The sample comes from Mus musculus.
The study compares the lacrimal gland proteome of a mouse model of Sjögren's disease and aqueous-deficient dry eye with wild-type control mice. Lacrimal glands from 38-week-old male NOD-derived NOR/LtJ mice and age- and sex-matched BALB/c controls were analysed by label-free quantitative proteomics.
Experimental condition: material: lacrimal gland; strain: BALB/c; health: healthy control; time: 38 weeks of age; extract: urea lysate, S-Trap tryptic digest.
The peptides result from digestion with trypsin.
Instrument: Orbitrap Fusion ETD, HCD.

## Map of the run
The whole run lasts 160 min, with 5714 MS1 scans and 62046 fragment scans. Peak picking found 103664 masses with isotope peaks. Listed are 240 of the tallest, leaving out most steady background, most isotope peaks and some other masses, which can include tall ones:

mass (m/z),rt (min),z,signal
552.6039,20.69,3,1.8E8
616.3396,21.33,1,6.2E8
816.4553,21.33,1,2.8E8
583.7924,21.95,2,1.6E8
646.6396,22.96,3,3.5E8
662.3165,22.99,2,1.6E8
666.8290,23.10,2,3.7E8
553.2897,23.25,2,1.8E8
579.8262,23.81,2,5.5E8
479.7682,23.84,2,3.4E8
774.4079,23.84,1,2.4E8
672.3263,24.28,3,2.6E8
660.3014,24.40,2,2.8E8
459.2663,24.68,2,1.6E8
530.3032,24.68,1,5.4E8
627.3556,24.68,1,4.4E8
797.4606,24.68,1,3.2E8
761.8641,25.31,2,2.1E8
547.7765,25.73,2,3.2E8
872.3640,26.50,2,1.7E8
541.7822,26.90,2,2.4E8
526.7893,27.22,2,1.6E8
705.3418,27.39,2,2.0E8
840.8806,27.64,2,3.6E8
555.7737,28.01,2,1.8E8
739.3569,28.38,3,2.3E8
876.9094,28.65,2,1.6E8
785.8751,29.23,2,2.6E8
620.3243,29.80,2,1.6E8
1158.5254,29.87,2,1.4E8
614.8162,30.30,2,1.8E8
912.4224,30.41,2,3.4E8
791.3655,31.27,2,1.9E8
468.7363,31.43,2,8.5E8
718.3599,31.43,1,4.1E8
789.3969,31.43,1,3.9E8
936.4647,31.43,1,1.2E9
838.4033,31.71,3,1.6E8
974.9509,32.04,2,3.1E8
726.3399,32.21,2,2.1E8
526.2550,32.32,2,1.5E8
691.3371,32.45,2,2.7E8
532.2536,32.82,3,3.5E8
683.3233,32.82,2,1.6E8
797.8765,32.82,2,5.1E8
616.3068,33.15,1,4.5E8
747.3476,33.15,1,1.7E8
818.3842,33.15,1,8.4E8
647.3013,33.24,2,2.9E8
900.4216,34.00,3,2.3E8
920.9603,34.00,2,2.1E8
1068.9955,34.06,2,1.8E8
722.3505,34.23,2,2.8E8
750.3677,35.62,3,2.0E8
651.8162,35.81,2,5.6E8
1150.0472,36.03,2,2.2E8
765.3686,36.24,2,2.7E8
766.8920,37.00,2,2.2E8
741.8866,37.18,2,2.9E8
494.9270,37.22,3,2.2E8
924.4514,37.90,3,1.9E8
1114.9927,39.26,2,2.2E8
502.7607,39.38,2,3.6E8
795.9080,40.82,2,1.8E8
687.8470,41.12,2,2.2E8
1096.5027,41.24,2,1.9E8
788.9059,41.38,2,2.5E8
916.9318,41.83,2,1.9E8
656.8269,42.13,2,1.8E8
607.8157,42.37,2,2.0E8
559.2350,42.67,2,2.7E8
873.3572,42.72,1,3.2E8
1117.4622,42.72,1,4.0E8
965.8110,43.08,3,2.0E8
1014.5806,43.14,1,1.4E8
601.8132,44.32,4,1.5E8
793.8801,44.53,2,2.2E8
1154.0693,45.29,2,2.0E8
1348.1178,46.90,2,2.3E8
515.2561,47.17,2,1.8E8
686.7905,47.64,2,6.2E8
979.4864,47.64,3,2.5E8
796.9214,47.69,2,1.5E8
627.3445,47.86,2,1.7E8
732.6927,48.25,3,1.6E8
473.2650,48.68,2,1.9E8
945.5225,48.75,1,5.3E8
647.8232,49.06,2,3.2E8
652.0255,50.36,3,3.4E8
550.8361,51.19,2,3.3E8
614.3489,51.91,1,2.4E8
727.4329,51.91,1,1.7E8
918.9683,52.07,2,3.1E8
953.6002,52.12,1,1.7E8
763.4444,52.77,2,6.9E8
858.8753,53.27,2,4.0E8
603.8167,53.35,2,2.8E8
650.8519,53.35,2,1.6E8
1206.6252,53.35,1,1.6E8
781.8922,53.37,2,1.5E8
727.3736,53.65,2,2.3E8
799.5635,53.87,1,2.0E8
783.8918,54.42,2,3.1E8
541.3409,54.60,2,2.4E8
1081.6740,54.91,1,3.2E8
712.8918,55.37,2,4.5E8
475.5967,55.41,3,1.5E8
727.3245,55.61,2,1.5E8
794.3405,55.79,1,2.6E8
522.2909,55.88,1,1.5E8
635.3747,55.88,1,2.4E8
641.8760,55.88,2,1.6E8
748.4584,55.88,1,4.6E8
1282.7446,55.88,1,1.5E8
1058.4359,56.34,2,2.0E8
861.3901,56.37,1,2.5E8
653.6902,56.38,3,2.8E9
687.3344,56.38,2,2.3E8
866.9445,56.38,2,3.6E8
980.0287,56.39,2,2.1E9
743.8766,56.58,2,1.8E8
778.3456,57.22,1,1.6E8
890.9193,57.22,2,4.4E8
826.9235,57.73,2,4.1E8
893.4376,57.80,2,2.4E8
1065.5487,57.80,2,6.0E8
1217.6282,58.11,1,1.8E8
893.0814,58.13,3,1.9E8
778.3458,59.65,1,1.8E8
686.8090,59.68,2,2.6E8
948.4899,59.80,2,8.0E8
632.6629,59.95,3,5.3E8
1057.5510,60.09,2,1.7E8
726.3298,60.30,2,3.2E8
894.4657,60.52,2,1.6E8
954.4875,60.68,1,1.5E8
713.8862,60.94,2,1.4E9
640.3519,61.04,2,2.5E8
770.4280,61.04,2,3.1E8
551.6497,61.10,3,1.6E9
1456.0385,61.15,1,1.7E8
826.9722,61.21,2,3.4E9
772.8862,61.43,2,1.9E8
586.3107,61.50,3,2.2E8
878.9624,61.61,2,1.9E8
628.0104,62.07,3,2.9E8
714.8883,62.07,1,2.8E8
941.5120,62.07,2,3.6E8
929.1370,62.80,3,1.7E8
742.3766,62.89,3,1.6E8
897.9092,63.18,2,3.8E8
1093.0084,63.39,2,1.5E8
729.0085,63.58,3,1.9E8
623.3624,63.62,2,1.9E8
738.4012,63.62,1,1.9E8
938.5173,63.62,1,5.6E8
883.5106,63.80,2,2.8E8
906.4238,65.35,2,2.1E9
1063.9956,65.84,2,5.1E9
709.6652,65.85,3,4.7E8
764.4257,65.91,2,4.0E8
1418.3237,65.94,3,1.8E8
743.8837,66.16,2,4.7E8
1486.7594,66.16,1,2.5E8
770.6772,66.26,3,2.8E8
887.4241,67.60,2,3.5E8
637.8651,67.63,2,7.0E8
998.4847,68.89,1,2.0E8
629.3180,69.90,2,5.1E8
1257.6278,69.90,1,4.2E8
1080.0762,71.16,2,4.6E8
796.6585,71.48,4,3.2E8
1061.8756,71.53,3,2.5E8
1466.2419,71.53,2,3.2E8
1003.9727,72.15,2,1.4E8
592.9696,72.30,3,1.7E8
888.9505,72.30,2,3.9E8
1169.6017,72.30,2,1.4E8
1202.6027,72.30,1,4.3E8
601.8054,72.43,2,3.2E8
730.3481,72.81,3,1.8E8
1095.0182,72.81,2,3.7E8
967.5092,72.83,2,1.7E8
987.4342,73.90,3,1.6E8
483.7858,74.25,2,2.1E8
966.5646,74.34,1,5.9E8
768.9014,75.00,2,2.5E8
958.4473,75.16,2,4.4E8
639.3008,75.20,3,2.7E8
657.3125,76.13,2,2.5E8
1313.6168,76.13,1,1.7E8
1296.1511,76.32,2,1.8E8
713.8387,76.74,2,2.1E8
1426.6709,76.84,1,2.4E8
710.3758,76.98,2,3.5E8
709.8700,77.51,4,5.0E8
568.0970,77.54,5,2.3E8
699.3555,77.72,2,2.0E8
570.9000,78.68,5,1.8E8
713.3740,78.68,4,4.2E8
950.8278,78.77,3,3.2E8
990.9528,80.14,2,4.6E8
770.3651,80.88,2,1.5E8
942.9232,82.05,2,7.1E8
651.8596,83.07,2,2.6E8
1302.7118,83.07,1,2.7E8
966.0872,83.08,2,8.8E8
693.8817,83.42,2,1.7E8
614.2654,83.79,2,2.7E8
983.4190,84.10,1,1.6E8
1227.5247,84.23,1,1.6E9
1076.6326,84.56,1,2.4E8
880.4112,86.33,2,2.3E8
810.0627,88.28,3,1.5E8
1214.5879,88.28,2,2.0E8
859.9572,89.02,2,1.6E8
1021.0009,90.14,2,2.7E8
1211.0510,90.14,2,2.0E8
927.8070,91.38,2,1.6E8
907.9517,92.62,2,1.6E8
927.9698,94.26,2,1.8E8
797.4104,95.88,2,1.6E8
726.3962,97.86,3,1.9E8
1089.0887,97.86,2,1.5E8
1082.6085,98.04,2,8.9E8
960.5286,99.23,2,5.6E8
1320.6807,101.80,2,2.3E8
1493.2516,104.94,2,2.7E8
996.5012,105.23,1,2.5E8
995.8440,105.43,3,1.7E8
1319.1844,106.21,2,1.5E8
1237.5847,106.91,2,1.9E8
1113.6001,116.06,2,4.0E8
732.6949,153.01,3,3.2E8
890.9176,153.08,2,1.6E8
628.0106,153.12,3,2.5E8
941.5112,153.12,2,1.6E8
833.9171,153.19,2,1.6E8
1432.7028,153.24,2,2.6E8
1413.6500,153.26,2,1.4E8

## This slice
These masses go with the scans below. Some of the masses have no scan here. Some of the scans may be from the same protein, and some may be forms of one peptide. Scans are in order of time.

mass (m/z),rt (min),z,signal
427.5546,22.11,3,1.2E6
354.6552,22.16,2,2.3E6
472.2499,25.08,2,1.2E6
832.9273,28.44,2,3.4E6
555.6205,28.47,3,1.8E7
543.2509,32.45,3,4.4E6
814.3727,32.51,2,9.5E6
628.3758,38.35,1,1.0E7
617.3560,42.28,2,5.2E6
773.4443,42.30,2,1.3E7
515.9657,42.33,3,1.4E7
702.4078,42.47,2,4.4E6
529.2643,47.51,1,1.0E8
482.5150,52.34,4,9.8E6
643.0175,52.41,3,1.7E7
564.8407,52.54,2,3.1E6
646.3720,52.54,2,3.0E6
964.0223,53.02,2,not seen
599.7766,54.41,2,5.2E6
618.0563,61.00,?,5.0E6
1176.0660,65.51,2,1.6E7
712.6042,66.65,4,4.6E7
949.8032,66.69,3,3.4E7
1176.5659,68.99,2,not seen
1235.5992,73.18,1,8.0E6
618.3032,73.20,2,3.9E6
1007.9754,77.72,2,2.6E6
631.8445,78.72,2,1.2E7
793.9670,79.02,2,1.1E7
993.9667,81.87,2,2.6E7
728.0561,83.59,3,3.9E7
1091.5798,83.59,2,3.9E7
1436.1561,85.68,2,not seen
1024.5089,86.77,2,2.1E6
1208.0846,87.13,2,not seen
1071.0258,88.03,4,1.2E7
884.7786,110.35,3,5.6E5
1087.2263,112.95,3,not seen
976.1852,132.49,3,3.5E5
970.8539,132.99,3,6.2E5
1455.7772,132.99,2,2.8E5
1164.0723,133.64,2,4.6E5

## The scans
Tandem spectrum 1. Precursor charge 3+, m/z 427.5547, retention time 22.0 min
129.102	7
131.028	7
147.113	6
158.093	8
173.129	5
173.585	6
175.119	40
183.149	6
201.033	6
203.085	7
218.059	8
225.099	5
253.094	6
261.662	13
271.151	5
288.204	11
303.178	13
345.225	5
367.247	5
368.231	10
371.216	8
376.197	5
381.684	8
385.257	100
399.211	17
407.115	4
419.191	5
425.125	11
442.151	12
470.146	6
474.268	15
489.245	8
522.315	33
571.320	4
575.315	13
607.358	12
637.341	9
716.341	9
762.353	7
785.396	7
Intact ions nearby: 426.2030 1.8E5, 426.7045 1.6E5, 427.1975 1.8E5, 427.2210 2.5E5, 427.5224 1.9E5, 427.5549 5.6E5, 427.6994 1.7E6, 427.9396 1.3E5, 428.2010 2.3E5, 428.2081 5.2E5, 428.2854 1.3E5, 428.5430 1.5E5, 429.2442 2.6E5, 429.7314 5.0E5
Assigned peaks: 158.093 y1-NH3+ | 175.119 y1+ | 271.151 b2+ | 345.225 y3+ | 371.216 a3+ | 399.211 b3+ | 474.268 y4+ | 571.320 y5+ | 785.396 y7+
Rank 1: RNQPMT[Dehydrated]PEAVR, probable

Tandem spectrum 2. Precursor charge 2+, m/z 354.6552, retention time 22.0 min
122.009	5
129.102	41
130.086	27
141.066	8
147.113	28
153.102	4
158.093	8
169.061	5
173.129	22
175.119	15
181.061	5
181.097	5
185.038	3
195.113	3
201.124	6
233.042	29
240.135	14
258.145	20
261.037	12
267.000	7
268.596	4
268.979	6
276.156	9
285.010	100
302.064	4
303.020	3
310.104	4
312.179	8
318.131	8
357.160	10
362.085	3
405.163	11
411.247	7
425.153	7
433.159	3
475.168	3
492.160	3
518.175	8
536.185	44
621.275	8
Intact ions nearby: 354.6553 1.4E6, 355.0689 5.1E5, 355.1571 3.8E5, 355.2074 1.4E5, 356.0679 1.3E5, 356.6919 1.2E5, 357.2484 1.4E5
Assigned peaks: 173.129 a2+ | 201.124 b2+ | 240.135 b3-H2O+ | 258.145 b3+ | 433.159 y4-H2O+ | 621.275 y6+
Rank 1: SLGC[Methylthio]VPS, unlikely

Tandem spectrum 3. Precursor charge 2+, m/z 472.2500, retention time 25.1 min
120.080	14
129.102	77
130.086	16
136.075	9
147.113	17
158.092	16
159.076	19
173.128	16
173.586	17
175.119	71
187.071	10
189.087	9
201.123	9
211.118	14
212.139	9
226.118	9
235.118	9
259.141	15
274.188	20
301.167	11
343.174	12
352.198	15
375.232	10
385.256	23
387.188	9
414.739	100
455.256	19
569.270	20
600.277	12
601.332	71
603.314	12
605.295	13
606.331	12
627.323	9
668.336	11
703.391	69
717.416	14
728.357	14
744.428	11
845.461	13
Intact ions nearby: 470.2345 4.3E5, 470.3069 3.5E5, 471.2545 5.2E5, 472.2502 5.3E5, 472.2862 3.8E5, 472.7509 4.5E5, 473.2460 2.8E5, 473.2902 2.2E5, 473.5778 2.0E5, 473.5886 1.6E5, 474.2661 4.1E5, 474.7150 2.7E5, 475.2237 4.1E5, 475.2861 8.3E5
Assigned peaks: 158.092 y1-NH3+ | 159.076 a2+ | 173.128 VT-CO internal | 175.119 y1+ | 187.071 b2+ | 201.123 VT internal | 259.141 y2-NH3+ | 301.167 y5++ | 343.174 b3+ | 375.232 y3+ | 414.739 y7++ | 569.270 b5+ | 601.332 y5+ | 668.336 b6+
Rank 1: DARPEVTR, confident

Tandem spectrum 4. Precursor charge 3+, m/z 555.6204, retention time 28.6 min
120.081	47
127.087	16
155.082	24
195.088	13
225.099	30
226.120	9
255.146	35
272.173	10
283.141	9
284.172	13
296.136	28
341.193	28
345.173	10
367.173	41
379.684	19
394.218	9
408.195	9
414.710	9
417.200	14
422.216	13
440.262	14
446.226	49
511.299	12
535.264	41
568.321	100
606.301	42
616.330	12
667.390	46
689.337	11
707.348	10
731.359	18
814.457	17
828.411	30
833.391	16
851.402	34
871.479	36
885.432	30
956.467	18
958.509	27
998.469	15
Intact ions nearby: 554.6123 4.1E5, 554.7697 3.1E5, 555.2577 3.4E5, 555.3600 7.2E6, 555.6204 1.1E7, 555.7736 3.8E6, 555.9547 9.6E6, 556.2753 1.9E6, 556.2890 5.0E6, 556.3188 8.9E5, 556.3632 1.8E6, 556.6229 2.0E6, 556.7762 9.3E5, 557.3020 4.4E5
Assigned peaks: 120.081 F immonium | 195.088 GH internal | 225.099 b2+ | 284.172 y2+ | 296.136 b3+ | 341.193 y3+ | 345.173 b8-H2O++ | 367.173 b4+ | 417.200 b10-H2O++ | 440.262 y4+ | 511.299 y5+ | 535.264 b6+ | 568.321 y6+ | 606.301 b7+ | 667.390 y7+ | 689.337 b8-H2O+ | 707.348 b8+ | 814.457 y8+ | 833.391 b10-H2O+ | 851.402 b10+ | 871.479 y9+ | 958.509 y10+ | 998.469 b11+
Rank 1: SHAAPAATSGFVGAVGHK, confident

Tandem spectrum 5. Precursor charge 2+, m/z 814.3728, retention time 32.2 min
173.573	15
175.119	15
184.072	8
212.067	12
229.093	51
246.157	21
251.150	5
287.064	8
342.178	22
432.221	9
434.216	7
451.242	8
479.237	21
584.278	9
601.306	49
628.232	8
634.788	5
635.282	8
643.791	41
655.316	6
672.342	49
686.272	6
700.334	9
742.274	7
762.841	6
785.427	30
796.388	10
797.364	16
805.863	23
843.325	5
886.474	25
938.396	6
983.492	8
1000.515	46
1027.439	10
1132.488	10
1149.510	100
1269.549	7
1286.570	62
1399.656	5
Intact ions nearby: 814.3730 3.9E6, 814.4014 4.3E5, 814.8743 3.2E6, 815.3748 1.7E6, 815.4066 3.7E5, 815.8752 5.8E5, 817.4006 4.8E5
Assigned peaks: 175.119 y1+ | 212.067 b2-NH3+ | 229.093 b2+ | 251.150 IH internal | 287.064 HC[Methylthio] internal | 342.178 b3+ | 451.242 a4+ | 479.237 b4+ | 584.278 y6-NH3+ | 601.306 y6+ | 628.232 b5+ | 634.788 y12-H2O++ | 635.282 y12-NH3++ | 643.791 y12++ | 655.316 y7-NH3+ | 672.342 y7+ | 700.334 y13++ | 742.274 b6+ | 785.427 y8+ | 805.863 prec-NH3++ | 843.325 b7+ | 886.474 y9+ | 938.396 b8-H2O+ | 983.492 y10-NH3+ | 1000.515 y10+ | 1027.439 b9+ | 1132.488 y11-NH3+ | 1149.510 y11+ | 1269.549 y12-NH3+ | 1286.570 y12+ | 1399.656 y13+
Rank 1: NNIHC[Methylthio]NTIAPNAGSR, confident

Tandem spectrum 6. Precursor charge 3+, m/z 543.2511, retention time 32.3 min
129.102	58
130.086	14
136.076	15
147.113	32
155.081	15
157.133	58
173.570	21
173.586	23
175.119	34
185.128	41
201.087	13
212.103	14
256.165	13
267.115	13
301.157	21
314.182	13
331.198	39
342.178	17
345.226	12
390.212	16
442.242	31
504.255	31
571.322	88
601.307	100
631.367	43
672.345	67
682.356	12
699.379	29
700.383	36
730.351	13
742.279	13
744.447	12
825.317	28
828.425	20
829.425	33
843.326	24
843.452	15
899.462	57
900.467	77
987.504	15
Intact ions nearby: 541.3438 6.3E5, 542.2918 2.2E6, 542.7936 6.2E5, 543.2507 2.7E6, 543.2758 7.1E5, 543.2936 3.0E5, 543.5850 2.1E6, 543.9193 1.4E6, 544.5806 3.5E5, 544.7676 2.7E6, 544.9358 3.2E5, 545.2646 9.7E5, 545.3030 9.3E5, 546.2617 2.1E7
Same neutral mass as scan 5, in a different charge state and at about the same time. Shared peaks include that scan's b3+, b6+, b7+, y1+, y6+ and y7+.
Assigned peaks: 175.119 y1+ | 301.157 y6++ | 314.182 a3+ | 342.178 b3+ | 390.212 y4+ | 504.255 y5+ | 601.307 y6+ | 672.345 y7+ | 742.279 b6+ | 825.317 b7-H2O+ | 843.326 b7+
Rank 1: NNIHC[Methylthio]NTIAPNAGSR, confident
Apparently also in the isolation window: ALAEQPEGLR (2+), giving 185.128 b2+ | 256.165 b3+ | 345.226 y3+ | 571.322 y5+ | 699.379 y6+ | 828.425 y7+ | 899.462 y8+

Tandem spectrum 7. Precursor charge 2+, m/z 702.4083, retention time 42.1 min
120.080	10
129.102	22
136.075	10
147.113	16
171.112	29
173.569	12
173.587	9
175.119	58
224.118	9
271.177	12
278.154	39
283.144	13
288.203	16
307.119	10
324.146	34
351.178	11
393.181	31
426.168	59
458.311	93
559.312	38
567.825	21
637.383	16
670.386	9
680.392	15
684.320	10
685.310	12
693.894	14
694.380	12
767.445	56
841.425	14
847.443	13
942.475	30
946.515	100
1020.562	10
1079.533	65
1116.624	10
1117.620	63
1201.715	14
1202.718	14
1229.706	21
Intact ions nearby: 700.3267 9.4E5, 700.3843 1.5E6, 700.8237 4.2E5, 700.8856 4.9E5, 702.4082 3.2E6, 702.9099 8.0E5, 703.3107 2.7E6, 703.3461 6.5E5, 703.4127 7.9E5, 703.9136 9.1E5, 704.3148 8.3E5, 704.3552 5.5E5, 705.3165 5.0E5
Assigned peaks: 171.112 b2+ | 175.119 y1+ | 271.177 y2-NH3+ | 288.203 y2+ | 458.311 y4+ | 559.312 y10-NH3++ | 567.825 y10++ | 637.383 b6+ | 670.386 y6+ | 693.894 prec-NH3++ | 767.445 y7+ | 946.515 b9+ | 1020.562 y9-NH3+ | 1116.624 b11+ | 1117.620 y10-NH3+ | 1201.715 a12+ | 1202.718 a12+ iso1 | 1229.706 b12+
Rank 1: VAVPNRPPDAVLR, confident

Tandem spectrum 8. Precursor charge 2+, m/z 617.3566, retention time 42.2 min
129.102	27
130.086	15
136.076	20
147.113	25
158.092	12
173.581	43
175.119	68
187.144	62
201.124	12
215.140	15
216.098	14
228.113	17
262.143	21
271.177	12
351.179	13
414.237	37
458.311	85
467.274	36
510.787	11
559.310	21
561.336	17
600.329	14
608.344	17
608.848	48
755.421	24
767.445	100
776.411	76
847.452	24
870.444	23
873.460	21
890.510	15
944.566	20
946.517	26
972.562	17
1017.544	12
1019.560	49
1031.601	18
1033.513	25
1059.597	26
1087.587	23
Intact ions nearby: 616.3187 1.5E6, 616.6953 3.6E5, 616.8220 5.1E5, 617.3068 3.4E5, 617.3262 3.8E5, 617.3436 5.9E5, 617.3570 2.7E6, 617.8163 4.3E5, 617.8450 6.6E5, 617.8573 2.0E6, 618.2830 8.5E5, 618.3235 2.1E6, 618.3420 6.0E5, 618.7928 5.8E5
Compared with scan 7, this peptide measures about 170.10 Da lighter. Shared peaks include that scan's y1+, y4+ and y7+. Moved by the same mass: that scan's b6+ to 467.274 (b4+ here), b9+ to 776.411 (b7+ here), b11+ to 946.517 (b9+ here), b12+ to 1059.597 (b10+ here).
Assigned peaks: 158.092 y1-NH3+ | 175.119 y1+ | 271.177 y2-NH3+ | 458.311 y4+ | 467.274 b4+ | 510.787 y9-NH3++ | 559.310 y10-NH3++ | 608.848 prec-NH3++ | 767.445 y7+ | 776.411 b7+ | 847.452 b8+ | 946.517 b9+ | 1031.601 a10+ | 1059.597 b10+
Rank 1: VPNRPPDAVLR, confident

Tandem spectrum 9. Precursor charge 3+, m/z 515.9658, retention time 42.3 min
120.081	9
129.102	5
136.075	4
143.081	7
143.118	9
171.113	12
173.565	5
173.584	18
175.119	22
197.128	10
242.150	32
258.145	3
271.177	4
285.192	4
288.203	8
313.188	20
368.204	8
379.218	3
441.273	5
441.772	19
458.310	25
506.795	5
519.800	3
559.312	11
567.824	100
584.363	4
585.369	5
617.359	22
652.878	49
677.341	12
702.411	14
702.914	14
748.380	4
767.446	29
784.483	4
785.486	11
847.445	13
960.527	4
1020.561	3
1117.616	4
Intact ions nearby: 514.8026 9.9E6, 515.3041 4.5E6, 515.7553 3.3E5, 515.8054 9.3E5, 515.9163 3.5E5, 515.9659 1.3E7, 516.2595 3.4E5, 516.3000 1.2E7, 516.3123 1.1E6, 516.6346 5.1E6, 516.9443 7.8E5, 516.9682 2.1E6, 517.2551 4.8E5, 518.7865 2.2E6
Relative to scan 7, this peptide measures about 142.07 Da heavier. The peaks in common include that scan's y1+, y2+, y4+, y7+ and y10++. Moved by the same mass: that scan's b2+ to 313.188 (b4+ here).
Assigned peaks: 143.081 b2+ | 143.118 AV-CO internal | 171.113 AV internal | 175.119 y1+ | 197.128 VP internal | 242.150 b3+ | 271.177 y2-NH3+ | 285.192 a4+ | 288.203 y2+ | 313.188 b4+ | 368.204 PNR internal | 458.310 y4+ | 559.312 y10-NH3++ | 567.824 y10++ | 617.359 y11++ | 652.878 y12++ | 677.341 PNRPPD internal | 702.411 y13++ | 702.914 y13++ iso1 | 767.446 y7+ | 1020.561 y9-NH3+ | 1117.616 y10-NH3+
Rank 1: AAVAVPNRPPDAVLR, confident

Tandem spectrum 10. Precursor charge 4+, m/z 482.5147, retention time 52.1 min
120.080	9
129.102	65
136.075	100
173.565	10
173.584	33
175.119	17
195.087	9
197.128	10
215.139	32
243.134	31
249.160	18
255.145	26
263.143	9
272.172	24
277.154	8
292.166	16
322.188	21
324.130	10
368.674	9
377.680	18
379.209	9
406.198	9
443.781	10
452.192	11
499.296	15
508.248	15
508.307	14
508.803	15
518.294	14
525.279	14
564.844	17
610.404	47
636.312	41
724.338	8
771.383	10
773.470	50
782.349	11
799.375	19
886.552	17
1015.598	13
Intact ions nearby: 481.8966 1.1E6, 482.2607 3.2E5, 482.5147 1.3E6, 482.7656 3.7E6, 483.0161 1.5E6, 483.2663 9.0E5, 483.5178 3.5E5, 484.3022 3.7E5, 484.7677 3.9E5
Assigned peaks: 136.075 Y immonium | 175.119 y1+ | 195.087 HG internal | 215.139 LE-CO internal | 243.134 LE internal | 249.160 YL-CO internal | 255.145 y2-NH3+ | 272.172 y2+ | 277.154 YL internal | 292.166 YK internal | 322.188 b3+ | 324.130 HGE internal | 379.209 b4+ | 406.198 YLE internal | 443.781 y7++ | 452.192 HGEQ internal | 499.296 y8-H2O++ | 508.248 b5+ | 508.307 y8++ | 564.844 y9++ | 610.404 y5+ | 636.312 b6+ | 771.383 a7+ | 773.470 y6+ | 782.349 b7-NH3+ | 799.375 b7+ | 886.552 y7+ | 1015.598 y8+
Rank 1: ALHGEQYLELYKPLPR, confident

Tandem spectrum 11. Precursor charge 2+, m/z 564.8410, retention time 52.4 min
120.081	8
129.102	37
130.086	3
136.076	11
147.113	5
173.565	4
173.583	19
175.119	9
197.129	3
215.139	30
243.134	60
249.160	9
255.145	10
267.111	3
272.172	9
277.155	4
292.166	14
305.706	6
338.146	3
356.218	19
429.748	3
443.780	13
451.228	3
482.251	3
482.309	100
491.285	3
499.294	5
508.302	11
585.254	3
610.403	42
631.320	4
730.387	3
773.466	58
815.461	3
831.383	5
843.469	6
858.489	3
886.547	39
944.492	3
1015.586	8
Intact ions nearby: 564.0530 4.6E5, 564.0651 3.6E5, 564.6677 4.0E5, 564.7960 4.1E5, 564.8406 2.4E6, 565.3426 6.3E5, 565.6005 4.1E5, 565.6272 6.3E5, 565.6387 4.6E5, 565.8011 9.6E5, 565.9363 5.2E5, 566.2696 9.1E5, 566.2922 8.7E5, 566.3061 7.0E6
Compared with scan 10, the neutral mass is about 798.36 Da lighter. Shared peaks include that scan's y1+, y2+, y5+, y6+, y7+, y7++, y8+ and y8++.
Assigned peaks: 136.076 Y immonium | 175.119 y1+ | 215.139 a2+ | 243.134 b2+ | 249.160 LY-CO internal | 255.145 y2-NH3+ | 272.172 y2+ | 277.155 LY internal | 292.166 YK internal | 305.706 y5++ | 356.218 b3+ | 443.780 y7++ | 482.309 y4+ | 499.294 y8-H2O++ | 508.302 y8++ | 610.403 y5+ | 773.466 y6+ | 886.547 y7+ | 1015.586 y8+
Rank 1: LELYKPLPR, confident

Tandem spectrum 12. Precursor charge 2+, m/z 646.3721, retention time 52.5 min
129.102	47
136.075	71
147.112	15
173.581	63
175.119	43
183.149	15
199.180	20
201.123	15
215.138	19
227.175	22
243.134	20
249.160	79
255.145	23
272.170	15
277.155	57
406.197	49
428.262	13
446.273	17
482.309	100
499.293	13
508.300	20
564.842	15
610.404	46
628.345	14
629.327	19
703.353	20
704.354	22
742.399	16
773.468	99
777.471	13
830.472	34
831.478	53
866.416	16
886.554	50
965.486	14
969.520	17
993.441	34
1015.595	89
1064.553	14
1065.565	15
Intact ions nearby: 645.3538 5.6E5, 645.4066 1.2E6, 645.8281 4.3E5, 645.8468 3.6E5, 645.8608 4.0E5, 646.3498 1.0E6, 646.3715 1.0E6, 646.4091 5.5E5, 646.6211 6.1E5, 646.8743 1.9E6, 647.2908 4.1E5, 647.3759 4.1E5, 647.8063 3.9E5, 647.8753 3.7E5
Compared with scan 11, this peptide measures about 163.06 Da heavier. The two peak together, so the shorter may have broken off the longer in the ion source. Recurring here: that scan's y1+, y2+, y4+, y5+, y6+, y7+, y8+ and y8++. Moved by the same mass: that scan's b2+ to 406.197 (b3+ here).
Assigned peaks: 136.075 Y immonium | 175.119 y1+ | 215.138 LE-CO internal | 243.134 LE internal | 249.160 a2+ | 255.145 y2-NH3+ | 272.170 y2+ | 277.155 b2+ | 406.197 b3+ | 482.309 y4+ | 499.293 y8-H2O++ | 508.300 y8++ | 564.842 y9++ | 610.404 y5+ | 773.468 y6+ | 886.554 y7+ | 1015.595 y8+
Rank 1: YLELYKPLPR, confident

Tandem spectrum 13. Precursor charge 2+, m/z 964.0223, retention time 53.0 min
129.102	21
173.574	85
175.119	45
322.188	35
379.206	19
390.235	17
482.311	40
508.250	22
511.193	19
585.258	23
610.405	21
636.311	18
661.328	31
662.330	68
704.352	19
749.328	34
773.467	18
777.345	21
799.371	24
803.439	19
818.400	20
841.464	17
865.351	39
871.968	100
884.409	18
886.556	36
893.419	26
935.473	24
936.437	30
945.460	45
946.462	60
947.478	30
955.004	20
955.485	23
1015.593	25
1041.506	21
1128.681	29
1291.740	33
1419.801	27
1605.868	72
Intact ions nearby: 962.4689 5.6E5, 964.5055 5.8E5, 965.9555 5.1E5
The same neutral mass as scan 10, in a different charge state. Shared peaks include that scan's b5+, b6+, b7+, y1+, y5+, y6+, y7+ and y8+.
Assigned peaks: 175.119 y1+ | 322.188 b3+ | 379.206 b4+ | 482.311 y4+ | 508.250 b5+ | 610.405 y5+ | 636.311 b6+ | 773.467 y6+ | 799.371 b7+ | 803.439 y13++ | 871.968 y14++ | 886.556 y7+ | 1015.593 y8+ | 1041.506 b9+ | 1128.681 y9+ | 1291.740 y10+ | 1419.801 y11+ | 1605.868 y13+
Rank 1: ALHGEQYLELYKPLPR, confident

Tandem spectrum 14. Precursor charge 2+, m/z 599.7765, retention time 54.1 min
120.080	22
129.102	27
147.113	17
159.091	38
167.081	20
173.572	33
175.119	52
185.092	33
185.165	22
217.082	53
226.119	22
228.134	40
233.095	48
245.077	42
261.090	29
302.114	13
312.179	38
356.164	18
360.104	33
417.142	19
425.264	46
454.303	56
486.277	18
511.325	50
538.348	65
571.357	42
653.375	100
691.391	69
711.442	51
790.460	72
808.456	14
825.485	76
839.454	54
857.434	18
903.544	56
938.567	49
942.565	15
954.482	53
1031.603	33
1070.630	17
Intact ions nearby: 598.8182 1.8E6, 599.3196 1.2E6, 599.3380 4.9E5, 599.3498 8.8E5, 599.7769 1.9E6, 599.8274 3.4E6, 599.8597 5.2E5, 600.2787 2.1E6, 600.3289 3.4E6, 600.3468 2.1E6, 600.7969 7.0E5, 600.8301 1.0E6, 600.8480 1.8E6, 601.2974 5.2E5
Assigned peaks: 159.091 W immonium | 175.119 y1+ | 217.082 a2+ | 245.077 b2+ | 312.179 y2+ | 360.104 b3+ | 417.142 DWD internal | 425.264 y3+ | 538.348 y4+ | 653.375 y5+ | 839.454 y6+ | 954.482 y7+
Rank 1: DEDWDIIHR, confident

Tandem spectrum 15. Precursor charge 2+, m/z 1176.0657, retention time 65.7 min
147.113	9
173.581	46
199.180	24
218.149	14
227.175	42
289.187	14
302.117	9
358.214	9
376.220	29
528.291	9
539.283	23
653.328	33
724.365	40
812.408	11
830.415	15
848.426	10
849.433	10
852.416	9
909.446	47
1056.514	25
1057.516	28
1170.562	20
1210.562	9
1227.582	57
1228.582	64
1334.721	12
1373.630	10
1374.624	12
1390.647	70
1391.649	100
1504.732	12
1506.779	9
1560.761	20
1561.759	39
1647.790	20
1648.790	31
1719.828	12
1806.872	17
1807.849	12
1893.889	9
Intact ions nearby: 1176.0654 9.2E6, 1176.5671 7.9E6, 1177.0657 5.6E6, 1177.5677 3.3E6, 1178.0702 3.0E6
Assigned peaks: 147.113 y1+ | 199.180 a2+ | 218.149 y2+ | 227.175 b2+ | 289.187 y3+ | 358.214 b3+ | 376.220 y4+ | 528.291 b5-H2O+ | 539.283 y5+ | 653.328 y6+ | 724.365 y7+ | 830.415 b9-H2O+ | 848.426 b9+ | 849.433 b9+ iso1 | 852.416 y8+ | 909.446 y9+ | 1056.514 y10+ | 1057.516 y10+ iso1 | 1170.562 y11+ | 1210.562 y12-NH3+ | 1227.582 y12+ | 1228.582 y12+ iso1 | 1373.630 y13-NH3+ | 1374.624 y13-NH3+ iso1 | 1390.647 y13+ | 1391.649 y13+ iso1 | 1560.761 y15+ | 1647.790 y16+ | 1648.790 y16+ iso1
Rank 1: ILMTSSASGIYGNFGQANYSAAK, confident

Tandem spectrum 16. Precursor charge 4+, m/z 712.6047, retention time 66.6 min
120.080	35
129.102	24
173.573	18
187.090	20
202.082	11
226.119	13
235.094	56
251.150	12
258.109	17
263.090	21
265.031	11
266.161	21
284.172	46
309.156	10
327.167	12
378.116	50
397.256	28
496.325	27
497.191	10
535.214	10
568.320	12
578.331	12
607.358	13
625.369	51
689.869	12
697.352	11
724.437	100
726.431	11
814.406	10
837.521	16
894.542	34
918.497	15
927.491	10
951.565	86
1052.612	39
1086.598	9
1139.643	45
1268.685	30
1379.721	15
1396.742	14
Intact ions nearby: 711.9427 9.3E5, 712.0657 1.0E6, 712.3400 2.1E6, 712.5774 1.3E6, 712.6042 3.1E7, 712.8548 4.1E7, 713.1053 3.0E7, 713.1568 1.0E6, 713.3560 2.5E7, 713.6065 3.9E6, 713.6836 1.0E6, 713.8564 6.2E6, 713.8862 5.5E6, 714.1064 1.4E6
Assigned peaks: 120.080 F immonium | 129.102 y1-H2O+ | 202.082 SN internal | 226.119 PQ internal | 235.094 a2+ | 251.150 LH internal | 258.109 QE internal | 263.090 b2+ | 265.031 C[Methylthio]D internal | 266.161 y2-H2O+ | 284.172 y2+ | 309.156 PQT-H2O internal | 327.167 PQT internal | 378.116 b3+ | 397.256 y3+ | 496.325 y4+ | 607.358 y5-H2O+ | 625.369 y5+ | 689.869 y13-H2O++ | 697.352 PQTIQE internal | 724.437 y6+ | 837.521 y7+ | 894.542 y8+ | 918.497 y17++ | 951.565 y9+ | 1052.612 y10+ | 1139.643 y11+ | 1268.685 y12+ | 1379.721 y13-NH3+ | 1396.742 y13+
Rank 1: IC[Methylthio]DFSNASKPQTIQESTGGIVEVLHK, confident

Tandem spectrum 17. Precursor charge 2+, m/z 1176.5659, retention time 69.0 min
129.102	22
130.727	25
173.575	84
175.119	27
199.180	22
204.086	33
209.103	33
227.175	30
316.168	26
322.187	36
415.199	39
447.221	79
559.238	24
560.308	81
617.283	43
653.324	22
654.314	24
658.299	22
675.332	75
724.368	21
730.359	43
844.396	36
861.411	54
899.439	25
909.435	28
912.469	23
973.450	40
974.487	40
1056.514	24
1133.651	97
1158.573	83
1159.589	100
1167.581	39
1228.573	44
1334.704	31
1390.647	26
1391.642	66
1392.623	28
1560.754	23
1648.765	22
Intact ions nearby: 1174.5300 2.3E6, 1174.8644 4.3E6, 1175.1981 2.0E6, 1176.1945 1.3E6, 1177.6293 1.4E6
Against scan 15, the neutral mass is about 1.00 Da heavier. Shared peaks include that scan's b2+, y6+, y7+, y9+ and y10+. Moved by the same mass: that scan's y12+ to 1228.573, y13+ to 1391.642, y16+ to 1648.765.
Assigned peaks: 129.102 y1-H2O+ | 199.180 a2+ | 227.175 b2+ | 653.324 y6+ | 724.368 y7+ | 909.435 y9+ | 1056.514 y10+ | 1228.573 y12+ | 1391.642 y13+ | 1648.765 y16+
Rank 1: ILMTSSASGIYGN[Deamidated]FGQANYSAAK, likely; ILMTSSASGIYGNFGQANYSAAK with an M+1 precursor, unlikely

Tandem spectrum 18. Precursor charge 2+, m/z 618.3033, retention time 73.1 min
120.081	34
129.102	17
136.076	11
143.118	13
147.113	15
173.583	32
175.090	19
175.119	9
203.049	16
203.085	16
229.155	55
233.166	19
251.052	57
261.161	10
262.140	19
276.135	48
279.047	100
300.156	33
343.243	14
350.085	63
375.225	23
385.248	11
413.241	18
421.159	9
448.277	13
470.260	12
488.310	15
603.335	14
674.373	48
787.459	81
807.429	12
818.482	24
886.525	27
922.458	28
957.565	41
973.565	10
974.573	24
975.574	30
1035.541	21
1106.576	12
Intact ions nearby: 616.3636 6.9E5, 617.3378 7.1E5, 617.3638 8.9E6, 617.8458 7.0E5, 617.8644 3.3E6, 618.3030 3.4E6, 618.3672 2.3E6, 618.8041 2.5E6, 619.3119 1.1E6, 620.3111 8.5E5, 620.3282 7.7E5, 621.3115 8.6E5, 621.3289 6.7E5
Assigned peaks: 129.102 y1-H2O+ | 147.113 y1+ | 251.052 a2+ | 262.140 y2+ | 279.047 b2+ | 300.156 EAV internal | 350.085 b3+ | 375.225 y3+ | 413.241 EAVI internal | 488.310 y4+ | 603.335 y5+ | 674.373 y6+ | 787.459 y7+ | 886.525 y8+ | 957.565 y9+
Rank 1: C[Methylthio]EAVIADILDK, confident

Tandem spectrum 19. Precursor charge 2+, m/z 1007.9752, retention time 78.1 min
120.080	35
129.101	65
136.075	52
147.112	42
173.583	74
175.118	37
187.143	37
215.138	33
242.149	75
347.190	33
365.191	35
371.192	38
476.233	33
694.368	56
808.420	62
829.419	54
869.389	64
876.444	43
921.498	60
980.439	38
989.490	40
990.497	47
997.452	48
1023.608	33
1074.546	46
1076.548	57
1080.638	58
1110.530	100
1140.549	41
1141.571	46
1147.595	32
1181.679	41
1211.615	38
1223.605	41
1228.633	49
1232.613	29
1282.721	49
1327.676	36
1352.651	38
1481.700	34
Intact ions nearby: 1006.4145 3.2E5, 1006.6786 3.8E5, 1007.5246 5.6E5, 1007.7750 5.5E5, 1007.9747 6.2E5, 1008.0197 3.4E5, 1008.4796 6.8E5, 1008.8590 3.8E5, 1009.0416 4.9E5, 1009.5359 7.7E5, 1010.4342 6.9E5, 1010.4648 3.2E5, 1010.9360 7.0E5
Assigned peaks: 120.080 F immonium | 129.101 y1-H2O+ | 136.075 Y immonium | 147.112 y1+ | 242.149 b2+ | 371.192 b3+ | 869.389 y7+ | 997.452 y8+ | 1110.530 y9+ | 1223.605 y10+ | 1352.651 y11+ | 1481.700 y12+
Rank 1: LQEYEEIIQSTEEFEK, confident

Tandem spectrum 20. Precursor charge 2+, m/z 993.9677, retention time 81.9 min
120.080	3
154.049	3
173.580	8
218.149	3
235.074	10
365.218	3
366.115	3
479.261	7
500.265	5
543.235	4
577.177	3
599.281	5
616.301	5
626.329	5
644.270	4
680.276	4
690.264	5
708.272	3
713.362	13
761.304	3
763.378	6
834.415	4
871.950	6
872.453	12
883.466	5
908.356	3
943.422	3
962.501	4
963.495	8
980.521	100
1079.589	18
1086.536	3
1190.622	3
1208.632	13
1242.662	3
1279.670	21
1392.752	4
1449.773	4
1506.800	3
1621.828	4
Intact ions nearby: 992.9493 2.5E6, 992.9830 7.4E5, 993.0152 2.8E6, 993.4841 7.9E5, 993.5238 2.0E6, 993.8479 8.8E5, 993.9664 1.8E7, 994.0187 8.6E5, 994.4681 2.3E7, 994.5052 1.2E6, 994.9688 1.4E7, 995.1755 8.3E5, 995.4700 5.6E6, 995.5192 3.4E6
Assigned peaks: 120.080 F immonium | 218.149 y2+ | 235.074 b2+ | 365.218 y3+ | 366.115 b3+ | 479.261 y4+ | 577.177 b6-H2O+ | 626.329 y5+ | 644.270 b7-CH4SO+ | 680.276 a7+ | 690.264 b7-H2O+ | 708.272 b7+ | 713.362 y6+ | 883.466 y8+ | 908.356 b9+ | 943.422 b10-CH4SO+ | 962.501 y9-H2O+ | 963.495 y9-NH3+ | 980.521 y9+ | 1079.589 y10+ | 1190.622 y11-H2O+ | 1208.632 y11+ | 1279.670 y12+ | 1392.752 y13+ | 1449.773 y14+ | 1506.800 y15+ | 1621.828 y16+
Rank 1: SM[Oxidation]MN[Deamidated]GGLAEVPGLSFNFAK, probable; SMM[Oxidation]N[Deamidated]GGLAEVPGLSFNFAK, unlikely

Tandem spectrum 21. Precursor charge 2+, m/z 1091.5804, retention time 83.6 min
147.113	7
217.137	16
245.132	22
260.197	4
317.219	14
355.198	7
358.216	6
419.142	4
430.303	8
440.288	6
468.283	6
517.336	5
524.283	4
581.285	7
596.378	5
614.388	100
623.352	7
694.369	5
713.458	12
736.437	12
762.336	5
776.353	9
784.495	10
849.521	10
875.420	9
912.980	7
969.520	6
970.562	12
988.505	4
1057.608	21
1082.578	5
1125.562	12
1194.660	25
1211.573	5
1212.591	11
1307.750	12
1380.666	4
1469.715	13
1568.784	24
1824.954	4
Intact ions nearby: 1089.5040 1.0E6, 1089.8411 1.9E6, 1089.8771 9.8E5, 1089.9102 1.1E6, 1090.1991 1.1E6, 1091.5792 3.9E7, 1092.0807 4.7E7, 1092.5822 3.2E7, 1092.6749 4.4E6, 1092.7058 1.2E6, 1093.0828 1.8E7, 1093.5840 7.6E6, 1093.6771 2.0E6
Assigned peaks: 147.113 y1+ | 217.137 a2+ | 245.132 b2+ | 260.197 y2+ | 317.219 y3+ | 355.198 AVPS internal | 358.216 b3+ | 419.142 SSED internal | 430.303 y4+ | 468.283 PSLGL internal | 517.336 y5+ | 596.378 y6-H2O+ | 614.388 y6+ | 713.458 y7+ | 776.353 b7+ | 784.495 y8+ | 875.420 b8+ | 912.980 y17++ | 969.520 y18++ | 988.505 b9+ | 1057.608 y10+ | 1082.578 prec-H2O++ | 1125.562 b10+ | 1194.660 y11+ | 1212.591 b11+ | 1307.750 y12+ | 1380.666 b12-H2O+ | 1469.715 b13+ | 1568.784 b14+ | 1824.954 y17+
Rank 1: MLISSEDVLHSWAVPSLGLK, confident

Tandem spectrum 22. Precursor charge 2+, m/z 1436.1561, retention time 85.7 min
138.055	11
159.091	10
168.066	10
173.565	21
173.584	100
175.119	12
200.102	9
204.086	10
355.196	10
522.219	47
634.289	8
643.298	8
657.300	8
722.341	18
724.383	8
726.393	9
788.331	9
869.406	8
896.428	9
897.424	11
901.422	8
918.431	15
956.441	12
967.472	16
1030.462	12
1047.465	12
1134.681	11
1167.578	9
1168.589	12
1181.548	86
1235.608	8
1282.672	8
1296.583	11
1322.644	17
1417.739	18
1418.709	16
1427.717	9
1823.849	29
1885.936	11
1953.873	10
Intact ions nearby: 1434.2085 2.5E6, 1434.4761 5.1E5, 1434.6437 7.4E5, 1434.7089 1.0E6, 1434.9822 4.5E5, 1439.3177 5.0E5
Assigned peaks: 175.119 y1+ | 200.102 b2+ | 522.219 y4+ | 634.289 b6+ | 643.298 PETSLD internal | 722.341 y6+ | 788.331 b8-NH3+ | 869.406 y7+ | 901.422 b9-NH3+ | 918.431 b9+ | 956.441 y8+ | 1030.462 b10-NH3+ | 1047.465 b10+ | 1181.548 y10+ | 1296.583 y11+ | 1823.849 y16+
Rank 1: AQFTDAGNLEPETSLDPQSFSLPTC[Methylthio]R with an M+1 precursor, probable

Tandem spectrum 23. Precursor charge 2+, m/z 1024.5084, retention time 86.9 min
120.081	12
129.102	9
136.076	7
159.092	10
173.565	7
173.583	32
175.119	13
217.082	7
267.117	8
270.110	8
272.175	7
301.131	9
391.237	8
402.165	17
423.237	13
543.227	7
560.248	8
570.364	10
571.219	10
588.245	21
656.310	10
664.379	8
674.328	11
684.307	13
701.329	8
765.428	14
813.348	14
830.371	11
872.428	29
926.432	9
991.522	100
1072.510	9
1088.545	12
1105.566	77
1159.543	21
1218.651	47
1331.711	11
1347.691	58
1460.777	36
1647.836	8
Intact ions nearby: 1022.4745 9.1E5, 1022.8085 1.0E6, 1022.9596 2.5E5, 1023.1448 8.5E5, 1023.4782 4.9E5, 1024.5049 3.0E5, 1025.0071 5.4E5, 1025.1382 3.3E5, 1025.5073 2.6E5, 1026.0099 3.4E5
Assigned peaks: 120.081 F immonium | 159.092 W immonium | 175.119 y1+ | 217.082 b2+ | 270.110 b3-H2O+ | 301.131 NW internal | 402.165 b4+ | 423.237 y3+ | 560.248 a5+ | 571.219 b5-NH3+ | 588.245 b5+ | 664.379 y6+ | 684.307 b6-NH3+ | 701.329 b6+ | 765.428 y7+ | 813.348 b7-NH3+ | 830.371 b7+ | 926.432 b8-NH3+ | 991.522 y9+ | 1088.545 y10-NH3+ | 1105.566 y10+ | 1218.651 y11+ | 1347.691 y12+ | 1460.777 y13+
Rank 1: DTANWLEINPETGAIFTR, confident

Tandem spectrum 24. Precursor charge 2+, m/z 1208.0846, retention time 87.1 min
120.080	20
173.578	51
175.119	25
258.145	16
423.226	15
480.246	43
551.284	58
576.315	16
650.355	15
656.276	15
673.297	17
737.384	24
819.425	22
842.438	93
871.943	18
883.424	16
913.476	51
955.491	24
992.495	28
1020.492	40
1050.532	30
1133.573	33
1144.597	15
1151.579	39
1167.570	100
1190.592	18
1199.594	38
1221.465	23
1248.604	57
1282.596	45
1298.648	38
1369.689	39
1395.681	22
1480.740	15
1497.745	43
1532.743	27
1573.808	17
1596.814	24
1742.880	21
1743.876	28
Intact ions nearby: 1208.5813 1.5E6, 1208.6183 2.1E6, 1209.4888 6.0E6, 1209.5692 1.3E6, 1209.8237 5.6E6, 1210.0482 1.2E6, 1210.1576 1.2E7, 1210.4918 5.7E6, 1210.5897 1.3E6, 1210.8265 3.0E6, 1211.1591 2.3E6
Assigned peaks: 120.080 F immonium | 258.145 b3+ | 423.226 y3+ | 480.246 y4+ | 551.284 y5+ | 576.315 PLHID internal | 650.355 y6+ | 673.297 b6+ | 737.384 y7+ | 871.943 y16++ | 883.424 b8+ | 955.491 y9+ | 992.495 a9+ | 1020.492 b9+ | 1133.573 b10+ | 1167.570 y11+ | 1248.604 b11+ | 1282.596 y12+ | 1395.681 y13+ | 1532.743 y14+ | 1742.880 y16+ | 1743.876 y16+ iso1
Rank 1: LSGDWNPLHIDPDFASVAGFEK, confident

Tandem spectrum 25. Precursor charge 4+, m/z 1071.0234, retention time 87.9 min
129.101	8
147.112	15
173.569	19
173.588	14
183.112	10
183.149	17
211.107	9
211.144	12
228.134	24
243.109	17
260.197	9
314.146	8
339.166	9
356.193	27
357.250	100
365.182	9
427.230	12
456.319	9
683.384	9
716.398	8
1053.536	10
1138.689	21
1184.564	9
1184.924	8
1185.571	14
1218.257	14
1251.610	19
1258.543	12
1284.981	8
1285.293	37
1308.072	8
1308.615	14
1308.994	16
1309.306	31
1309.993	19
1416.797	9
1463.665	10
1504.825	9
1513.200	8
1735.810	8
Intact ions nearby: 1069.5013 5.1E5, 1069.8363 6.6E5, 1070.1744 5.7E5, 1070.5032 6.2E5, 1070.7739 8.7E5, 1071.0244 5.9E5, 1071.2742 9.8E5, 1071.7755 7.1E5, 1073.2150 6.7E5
Assigned peaks: 129.101 y1-H2O+ | 147.112 y1+ | 183.149 PI-CO internal | 211.107 b2-NH3+ | 211.144 PI internal | 228.134 b2+ | 243.109 NQ internal | 260.197 y2+ | 314.146 NQA internal | 339.166 b3-NH3+ | 356.193 b3+ | 357.250 y3+ | 427.230 b4+ | 456.319 y4+ | 683.384 PIVLEM internal | 716.398 y6+ | 1138.689 y10+ | 1309.306 y36+++ | 1416.797 y12+
Rank 1: LNQATVTSNRPGLFYGQCSEICGSNHSFMPIVLEMVPLK, probable

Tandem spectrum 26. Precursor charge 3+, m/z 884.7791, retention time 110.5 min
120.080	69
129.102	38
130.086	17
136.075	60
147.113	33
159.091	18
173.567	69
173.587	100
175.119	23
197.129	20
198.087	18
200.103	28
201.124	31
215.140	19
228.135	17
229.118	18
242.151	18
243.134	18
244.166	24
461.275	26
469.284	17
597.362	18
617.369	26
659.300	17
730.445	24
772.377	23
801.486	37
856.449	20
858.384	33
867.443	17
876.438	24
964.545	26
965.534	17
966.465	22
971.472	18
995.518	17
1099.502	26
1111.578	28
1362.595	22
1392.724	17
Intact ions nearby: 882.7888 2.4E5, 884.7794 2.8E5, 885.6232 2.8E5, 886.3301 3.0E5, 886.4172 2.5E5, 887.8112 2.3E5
Assigned peaks: 120.080 F immonium | 129.102 y1-H2O+ | 130.086 y1-NH3+ | 136.075 Y immonium | 147.113 y1+ | 228.135 VGA internal | 242.151 ALG internal | 461.275 y5+ | 617.369 y7+ | 730.445 y8+ | 801.486 y9+ | 964.545 y10+ | 1099.502 b10+ | 1111.578 y11+
Rank 1: LPSFSSSYTELQSIM[Oxidation]YALGVGASVK with an M+1 precursor, probable

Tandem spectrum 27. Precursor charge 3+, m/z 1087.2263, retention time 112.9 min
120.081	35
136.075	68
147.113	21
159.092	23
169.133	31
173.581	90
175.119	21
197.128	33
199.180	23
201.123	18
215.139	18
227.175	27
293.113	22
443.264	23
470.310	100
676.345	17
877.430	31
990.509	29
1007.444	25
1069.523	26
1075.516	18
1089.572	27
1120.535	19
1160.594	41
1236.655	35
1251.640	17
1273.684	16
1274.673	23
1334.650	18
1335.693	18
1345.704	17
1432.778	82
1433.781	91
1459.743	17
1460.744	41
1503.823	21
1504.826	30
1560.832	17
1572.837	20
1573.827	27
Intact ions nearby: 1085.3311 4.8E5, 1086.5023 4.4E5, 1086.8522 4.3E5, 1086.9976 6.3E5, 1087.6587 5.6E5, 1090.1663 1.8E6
Assigned peaks: 120.081 F immonium | 136.075 Y immonium | 147.113 y1+ | 199.180 a2+ | 227.175 b2+ | 443.264 PVFV internal | 877.430 y7+ | 990.509 y8+ | 1089.572 y9+ | 1236.655 y10+ | 1334.650 b12-NH3+ | 1432.778 y12+ | 1433.781 y12+ iso1 | 1503.823 y13+ | 1504.826 y13+ iso1
Rank 1: IITESLNTSQYTYEIAPVFVLMEEEVLK, probable

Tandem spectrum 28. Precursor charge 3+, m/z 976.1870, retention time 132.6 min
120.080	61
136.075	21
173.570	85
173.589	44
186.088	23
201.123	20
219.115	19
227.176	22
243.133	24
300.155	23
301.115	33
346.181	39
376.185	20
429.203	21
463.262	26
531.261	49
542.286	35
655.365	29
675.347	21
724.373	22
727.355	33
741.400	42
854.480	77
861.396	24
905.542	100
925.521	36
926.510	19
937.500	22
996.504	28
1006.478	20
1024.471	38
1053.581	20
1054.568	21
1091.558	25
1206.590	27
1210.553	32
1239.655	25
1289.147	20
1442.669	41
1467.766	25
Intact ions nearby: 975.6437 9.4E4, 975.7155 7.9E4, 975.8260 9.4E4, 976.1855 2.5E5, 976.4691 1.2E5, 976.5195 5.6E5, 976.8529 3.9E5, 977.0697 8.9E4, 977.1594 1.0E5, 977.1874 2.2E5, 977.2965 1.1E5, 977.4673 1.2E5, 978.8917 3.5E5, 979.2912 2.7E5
Assigned peaks: 120.080 F immonium | 219.115 a2+ | 300.155 ADI internal | 301.115 GQD internal | 346.181 b3+ | 376.185 IDF internal | 429.203 GELE internal | 531.261 b5+ | 724.373 b7-NH3+ | 741.400 b7+ | 854.480 b8+ | 925.521 b9+ | 1053.581 b10+ | 1239.655 b12+ | 1467.766 b14+
Rank 1: M[Oxidation]VVANPILAQADIDFLLGELELLGQDL, probable

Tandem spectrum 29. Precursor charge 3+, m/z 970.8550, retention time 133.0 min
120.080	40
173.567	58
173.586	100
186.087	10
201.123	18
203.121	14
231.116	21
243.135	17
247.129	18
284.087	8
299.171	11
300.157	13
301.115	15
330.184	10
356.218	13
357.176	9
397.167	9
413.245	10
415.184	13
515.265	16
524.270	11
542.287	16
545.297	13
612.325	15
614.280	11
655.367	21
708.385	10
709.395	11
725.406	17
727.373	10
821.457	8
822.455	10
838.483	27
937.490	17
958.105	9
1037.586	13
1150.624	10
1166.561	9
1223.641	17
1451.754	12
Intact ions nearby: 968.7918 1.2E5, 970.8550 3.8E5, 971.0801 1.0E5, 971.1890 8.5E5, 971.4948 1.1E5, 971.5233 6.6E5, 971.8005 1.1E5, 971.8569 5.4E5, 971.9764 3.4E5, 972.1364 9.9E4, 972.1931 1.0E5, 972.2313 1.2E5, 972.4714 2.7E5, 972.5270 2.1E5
Against scan 28, the neutral mass is about 16.00 Da lighter. Moved by the same mass: scan 28's b3+ to 330.184, b5+ to 515.265, b7+ to 725.406, b8+ to 838.483, b10+ to 1037.586.
Assigned peaks: 120.080 F immonium | 203.121 a2+ | 231.116 b2+ | 247.129 y2+ | 299.171 LGQ internal | 300.157 ADI internal | 301.115 GQD internal | 330.184 b3+ | 356.218 LEL internal | 357.176 y3-H2O+ | 415.184 y4-NH3+ | 515.265 b5+ | 545.297 y5+ | 612.325 b6+ | 708.385 b7-NH3+ | 725.406 b7+ | 821.457 b8-NH3+ | 838.483 b8+ | 1037.586 b10+ | 1223.641 b12+ | 1451.754 b14+
Rank 1: MVVANPILAQADIDFLLGELELLGQDL, probable

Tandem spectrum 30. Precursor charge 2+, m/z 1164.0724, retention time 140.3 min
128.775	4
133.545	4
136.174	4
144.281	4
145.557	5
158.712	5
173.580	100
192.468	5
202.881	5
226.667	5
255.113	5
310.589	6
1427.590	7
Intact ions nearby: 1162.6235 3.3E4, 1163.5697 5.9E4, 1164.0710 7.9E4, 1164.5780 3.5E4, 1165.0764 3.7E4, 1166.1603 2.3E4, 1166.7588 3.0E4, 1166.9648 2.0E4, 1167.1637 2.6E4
Assigned peaks: 1427.590 b12+
Rank 1: YVKQDENSIC[Methylthio]NSLLWLVEK, possible

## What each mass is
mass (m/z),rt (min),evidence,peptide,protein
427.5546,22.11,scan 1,RNQPMT[Dehydrated]PEAVR,Hsd17b4
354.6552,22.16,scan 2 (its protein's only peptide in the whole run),SLGC[Methylthio]VPS (only a guess),"Dtnb, if the peptide is right (rests on one peptide)"
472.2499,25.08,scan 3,DARPEVTR,Cdh1
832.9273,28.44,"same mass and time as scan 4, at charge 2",SHAAPAATSGFVGAVGHK,Hsd17b4
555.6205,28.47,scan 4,SHAAPAATSGFVGAVGHK,Hsd17b4
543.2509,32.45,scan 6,NNIHC[Methylthio]NTIAPNAGSR,Hsd17b4
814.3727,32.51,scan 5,NNIHC[Methylthio]NTIAPNAGSR,Hsd17b4
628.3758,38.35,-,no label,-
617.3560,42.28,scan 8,VPNRPPDAVLR,Hsd17b4
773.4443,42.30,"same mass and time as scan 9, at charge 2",AAVAVPNRPPDAVLR,Hsd17b4
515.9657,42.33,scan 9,AAVAVPNRPPDAVLR,Hsd17b4
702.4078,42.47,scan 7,VAVPNRPPDAVLR,Hsd17b4
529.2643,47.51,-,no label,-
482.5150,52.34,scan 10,ALHGEQYLELYKPLPR,Hsd17b4
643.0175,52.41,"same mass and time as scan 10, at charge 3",ALHGEQYLELYKPLPR,Hsd17b4
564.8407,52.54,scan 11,LELYKPLPR,Hsd17b4
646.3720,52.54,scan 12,YLELYKPLPR,Hsd17b4
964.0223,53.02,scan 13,ALHGEQYLELYKPLPR,Hsd17b4
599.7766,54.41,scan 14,DEDWDIIHR,Hsd17b4
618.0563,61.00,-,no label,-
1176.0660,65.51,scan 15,ILMTSSASGIYGNFGQANYSAAK,Hsd17b4
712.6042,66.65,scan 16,IC[Methylthio]DFSNASKPQTIQESTGGIVEVLHK,Hsd17b4
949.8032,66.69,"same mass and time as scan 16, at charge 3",IC[Methylthio]DFSNASKPQTIQESTGGIVEVLHK,Hsd17b4
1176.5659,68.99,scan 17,ILMTSSASGIYGN[Deamidated]FGQANYSAAK (uncertain),Hsd17b4
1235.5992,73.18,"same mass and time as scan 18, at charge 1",C[Methylthio]EAVIADILDK,Hsd17b4
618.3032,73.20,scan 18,C[Methylthio]EAVIADILDK,Hsd17b4
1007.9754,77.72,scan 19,LQEYEEIIQSTEEFEK,Zw10
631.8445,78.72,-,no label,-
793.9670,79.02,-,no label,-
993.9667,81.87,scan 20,SM[Oxidation]MN[Deamidated]GGLAEVPGLSFNFAK (site uncertain),Hsd17b4
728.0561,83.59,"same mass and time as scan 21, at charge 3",MLISSEDVLHSWAVPSLGLK,Mtco2
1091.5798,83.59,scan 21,MLISSEDVLHSWAVPSLGLK,Mtco2
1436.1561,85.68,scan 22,AQFTDAGNLEPETSLDPQSFSLPTC[Methylthio]R with an M+1 precursor,Zw10
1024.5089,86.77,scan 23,DTANWLEINPETGAIFTR,Cdh1
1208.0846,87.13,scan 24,LSGDWNPLHIDPDFASVAGFEK,Hsd17b4
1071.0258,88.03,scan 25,LNQATVTSNRPGLFYGQCSEICGSNHSFMPIVLEMVPLK,Mtco2
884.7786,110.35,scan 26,LPSFSSSYTELQSIM[Oxidation]YALGVGASVK with an M+1 precursor,Hsd17b4
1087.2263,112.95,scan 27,IITESLNTSQYTYEIAPVFVLMEEEVLK,Csad
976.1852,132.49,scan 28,M[Oxidation]VVANPILAQADIDFLLGELELLGQDL,Csad
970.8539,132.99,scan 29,MVVANPILAQADIDFLLGELELLGQDL,Csad
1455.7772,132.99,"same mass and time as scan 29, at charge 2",MVVANPILAQADIDFLLGELELLGQDL,Csad
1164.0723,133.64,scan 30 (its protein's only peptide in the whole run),YVKQDENSIC[Methylthio]NSLLWLVEK (only a guess),"C5, if the peptide is right (rests on one peptide)"

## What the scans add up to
- Scans 1, 4, 5, 6, 7, 8, 9, 10, 11, 12, 13, 14, 15, 16, 17, 18, 20, 24 and 26: 16 peptides of Peroxisomal multifunctional enzyme type 2 (Hsd17b4, P51660). These scans cover residues 113-121, 146-168, 185-199, 260-270, 276-301, 313-355, 384-418, 424-434, 479-493 and 506-527 of its 735 residues.
- Scans 3 and 23: 2 peptides of Cadherin-1 (Cdh1, P09803). These scans cover residues 530-547 and 779-786 of its 884 residues.
- Scans 19 and 22: 2 peptides of Centromere/kinetochore protein zw10 homolog (Zw10, O54692). These scans cover residues 358-373 and 453-478 of its 779 residues.
- Scans 21 and 25: 2 peptides of Cytochrome c oxidase subunit 2 (Mtco2, P00405). These scans cover residues 152-171 and 179-217 of its 227 residues.
- Scans 27, 28 and 29: 2 peptides of Cysteine sulfinic acid decarboxylase (Csad, Q9DBE0). These scans cover residues 106-133 and 467-493 of its 493 residues.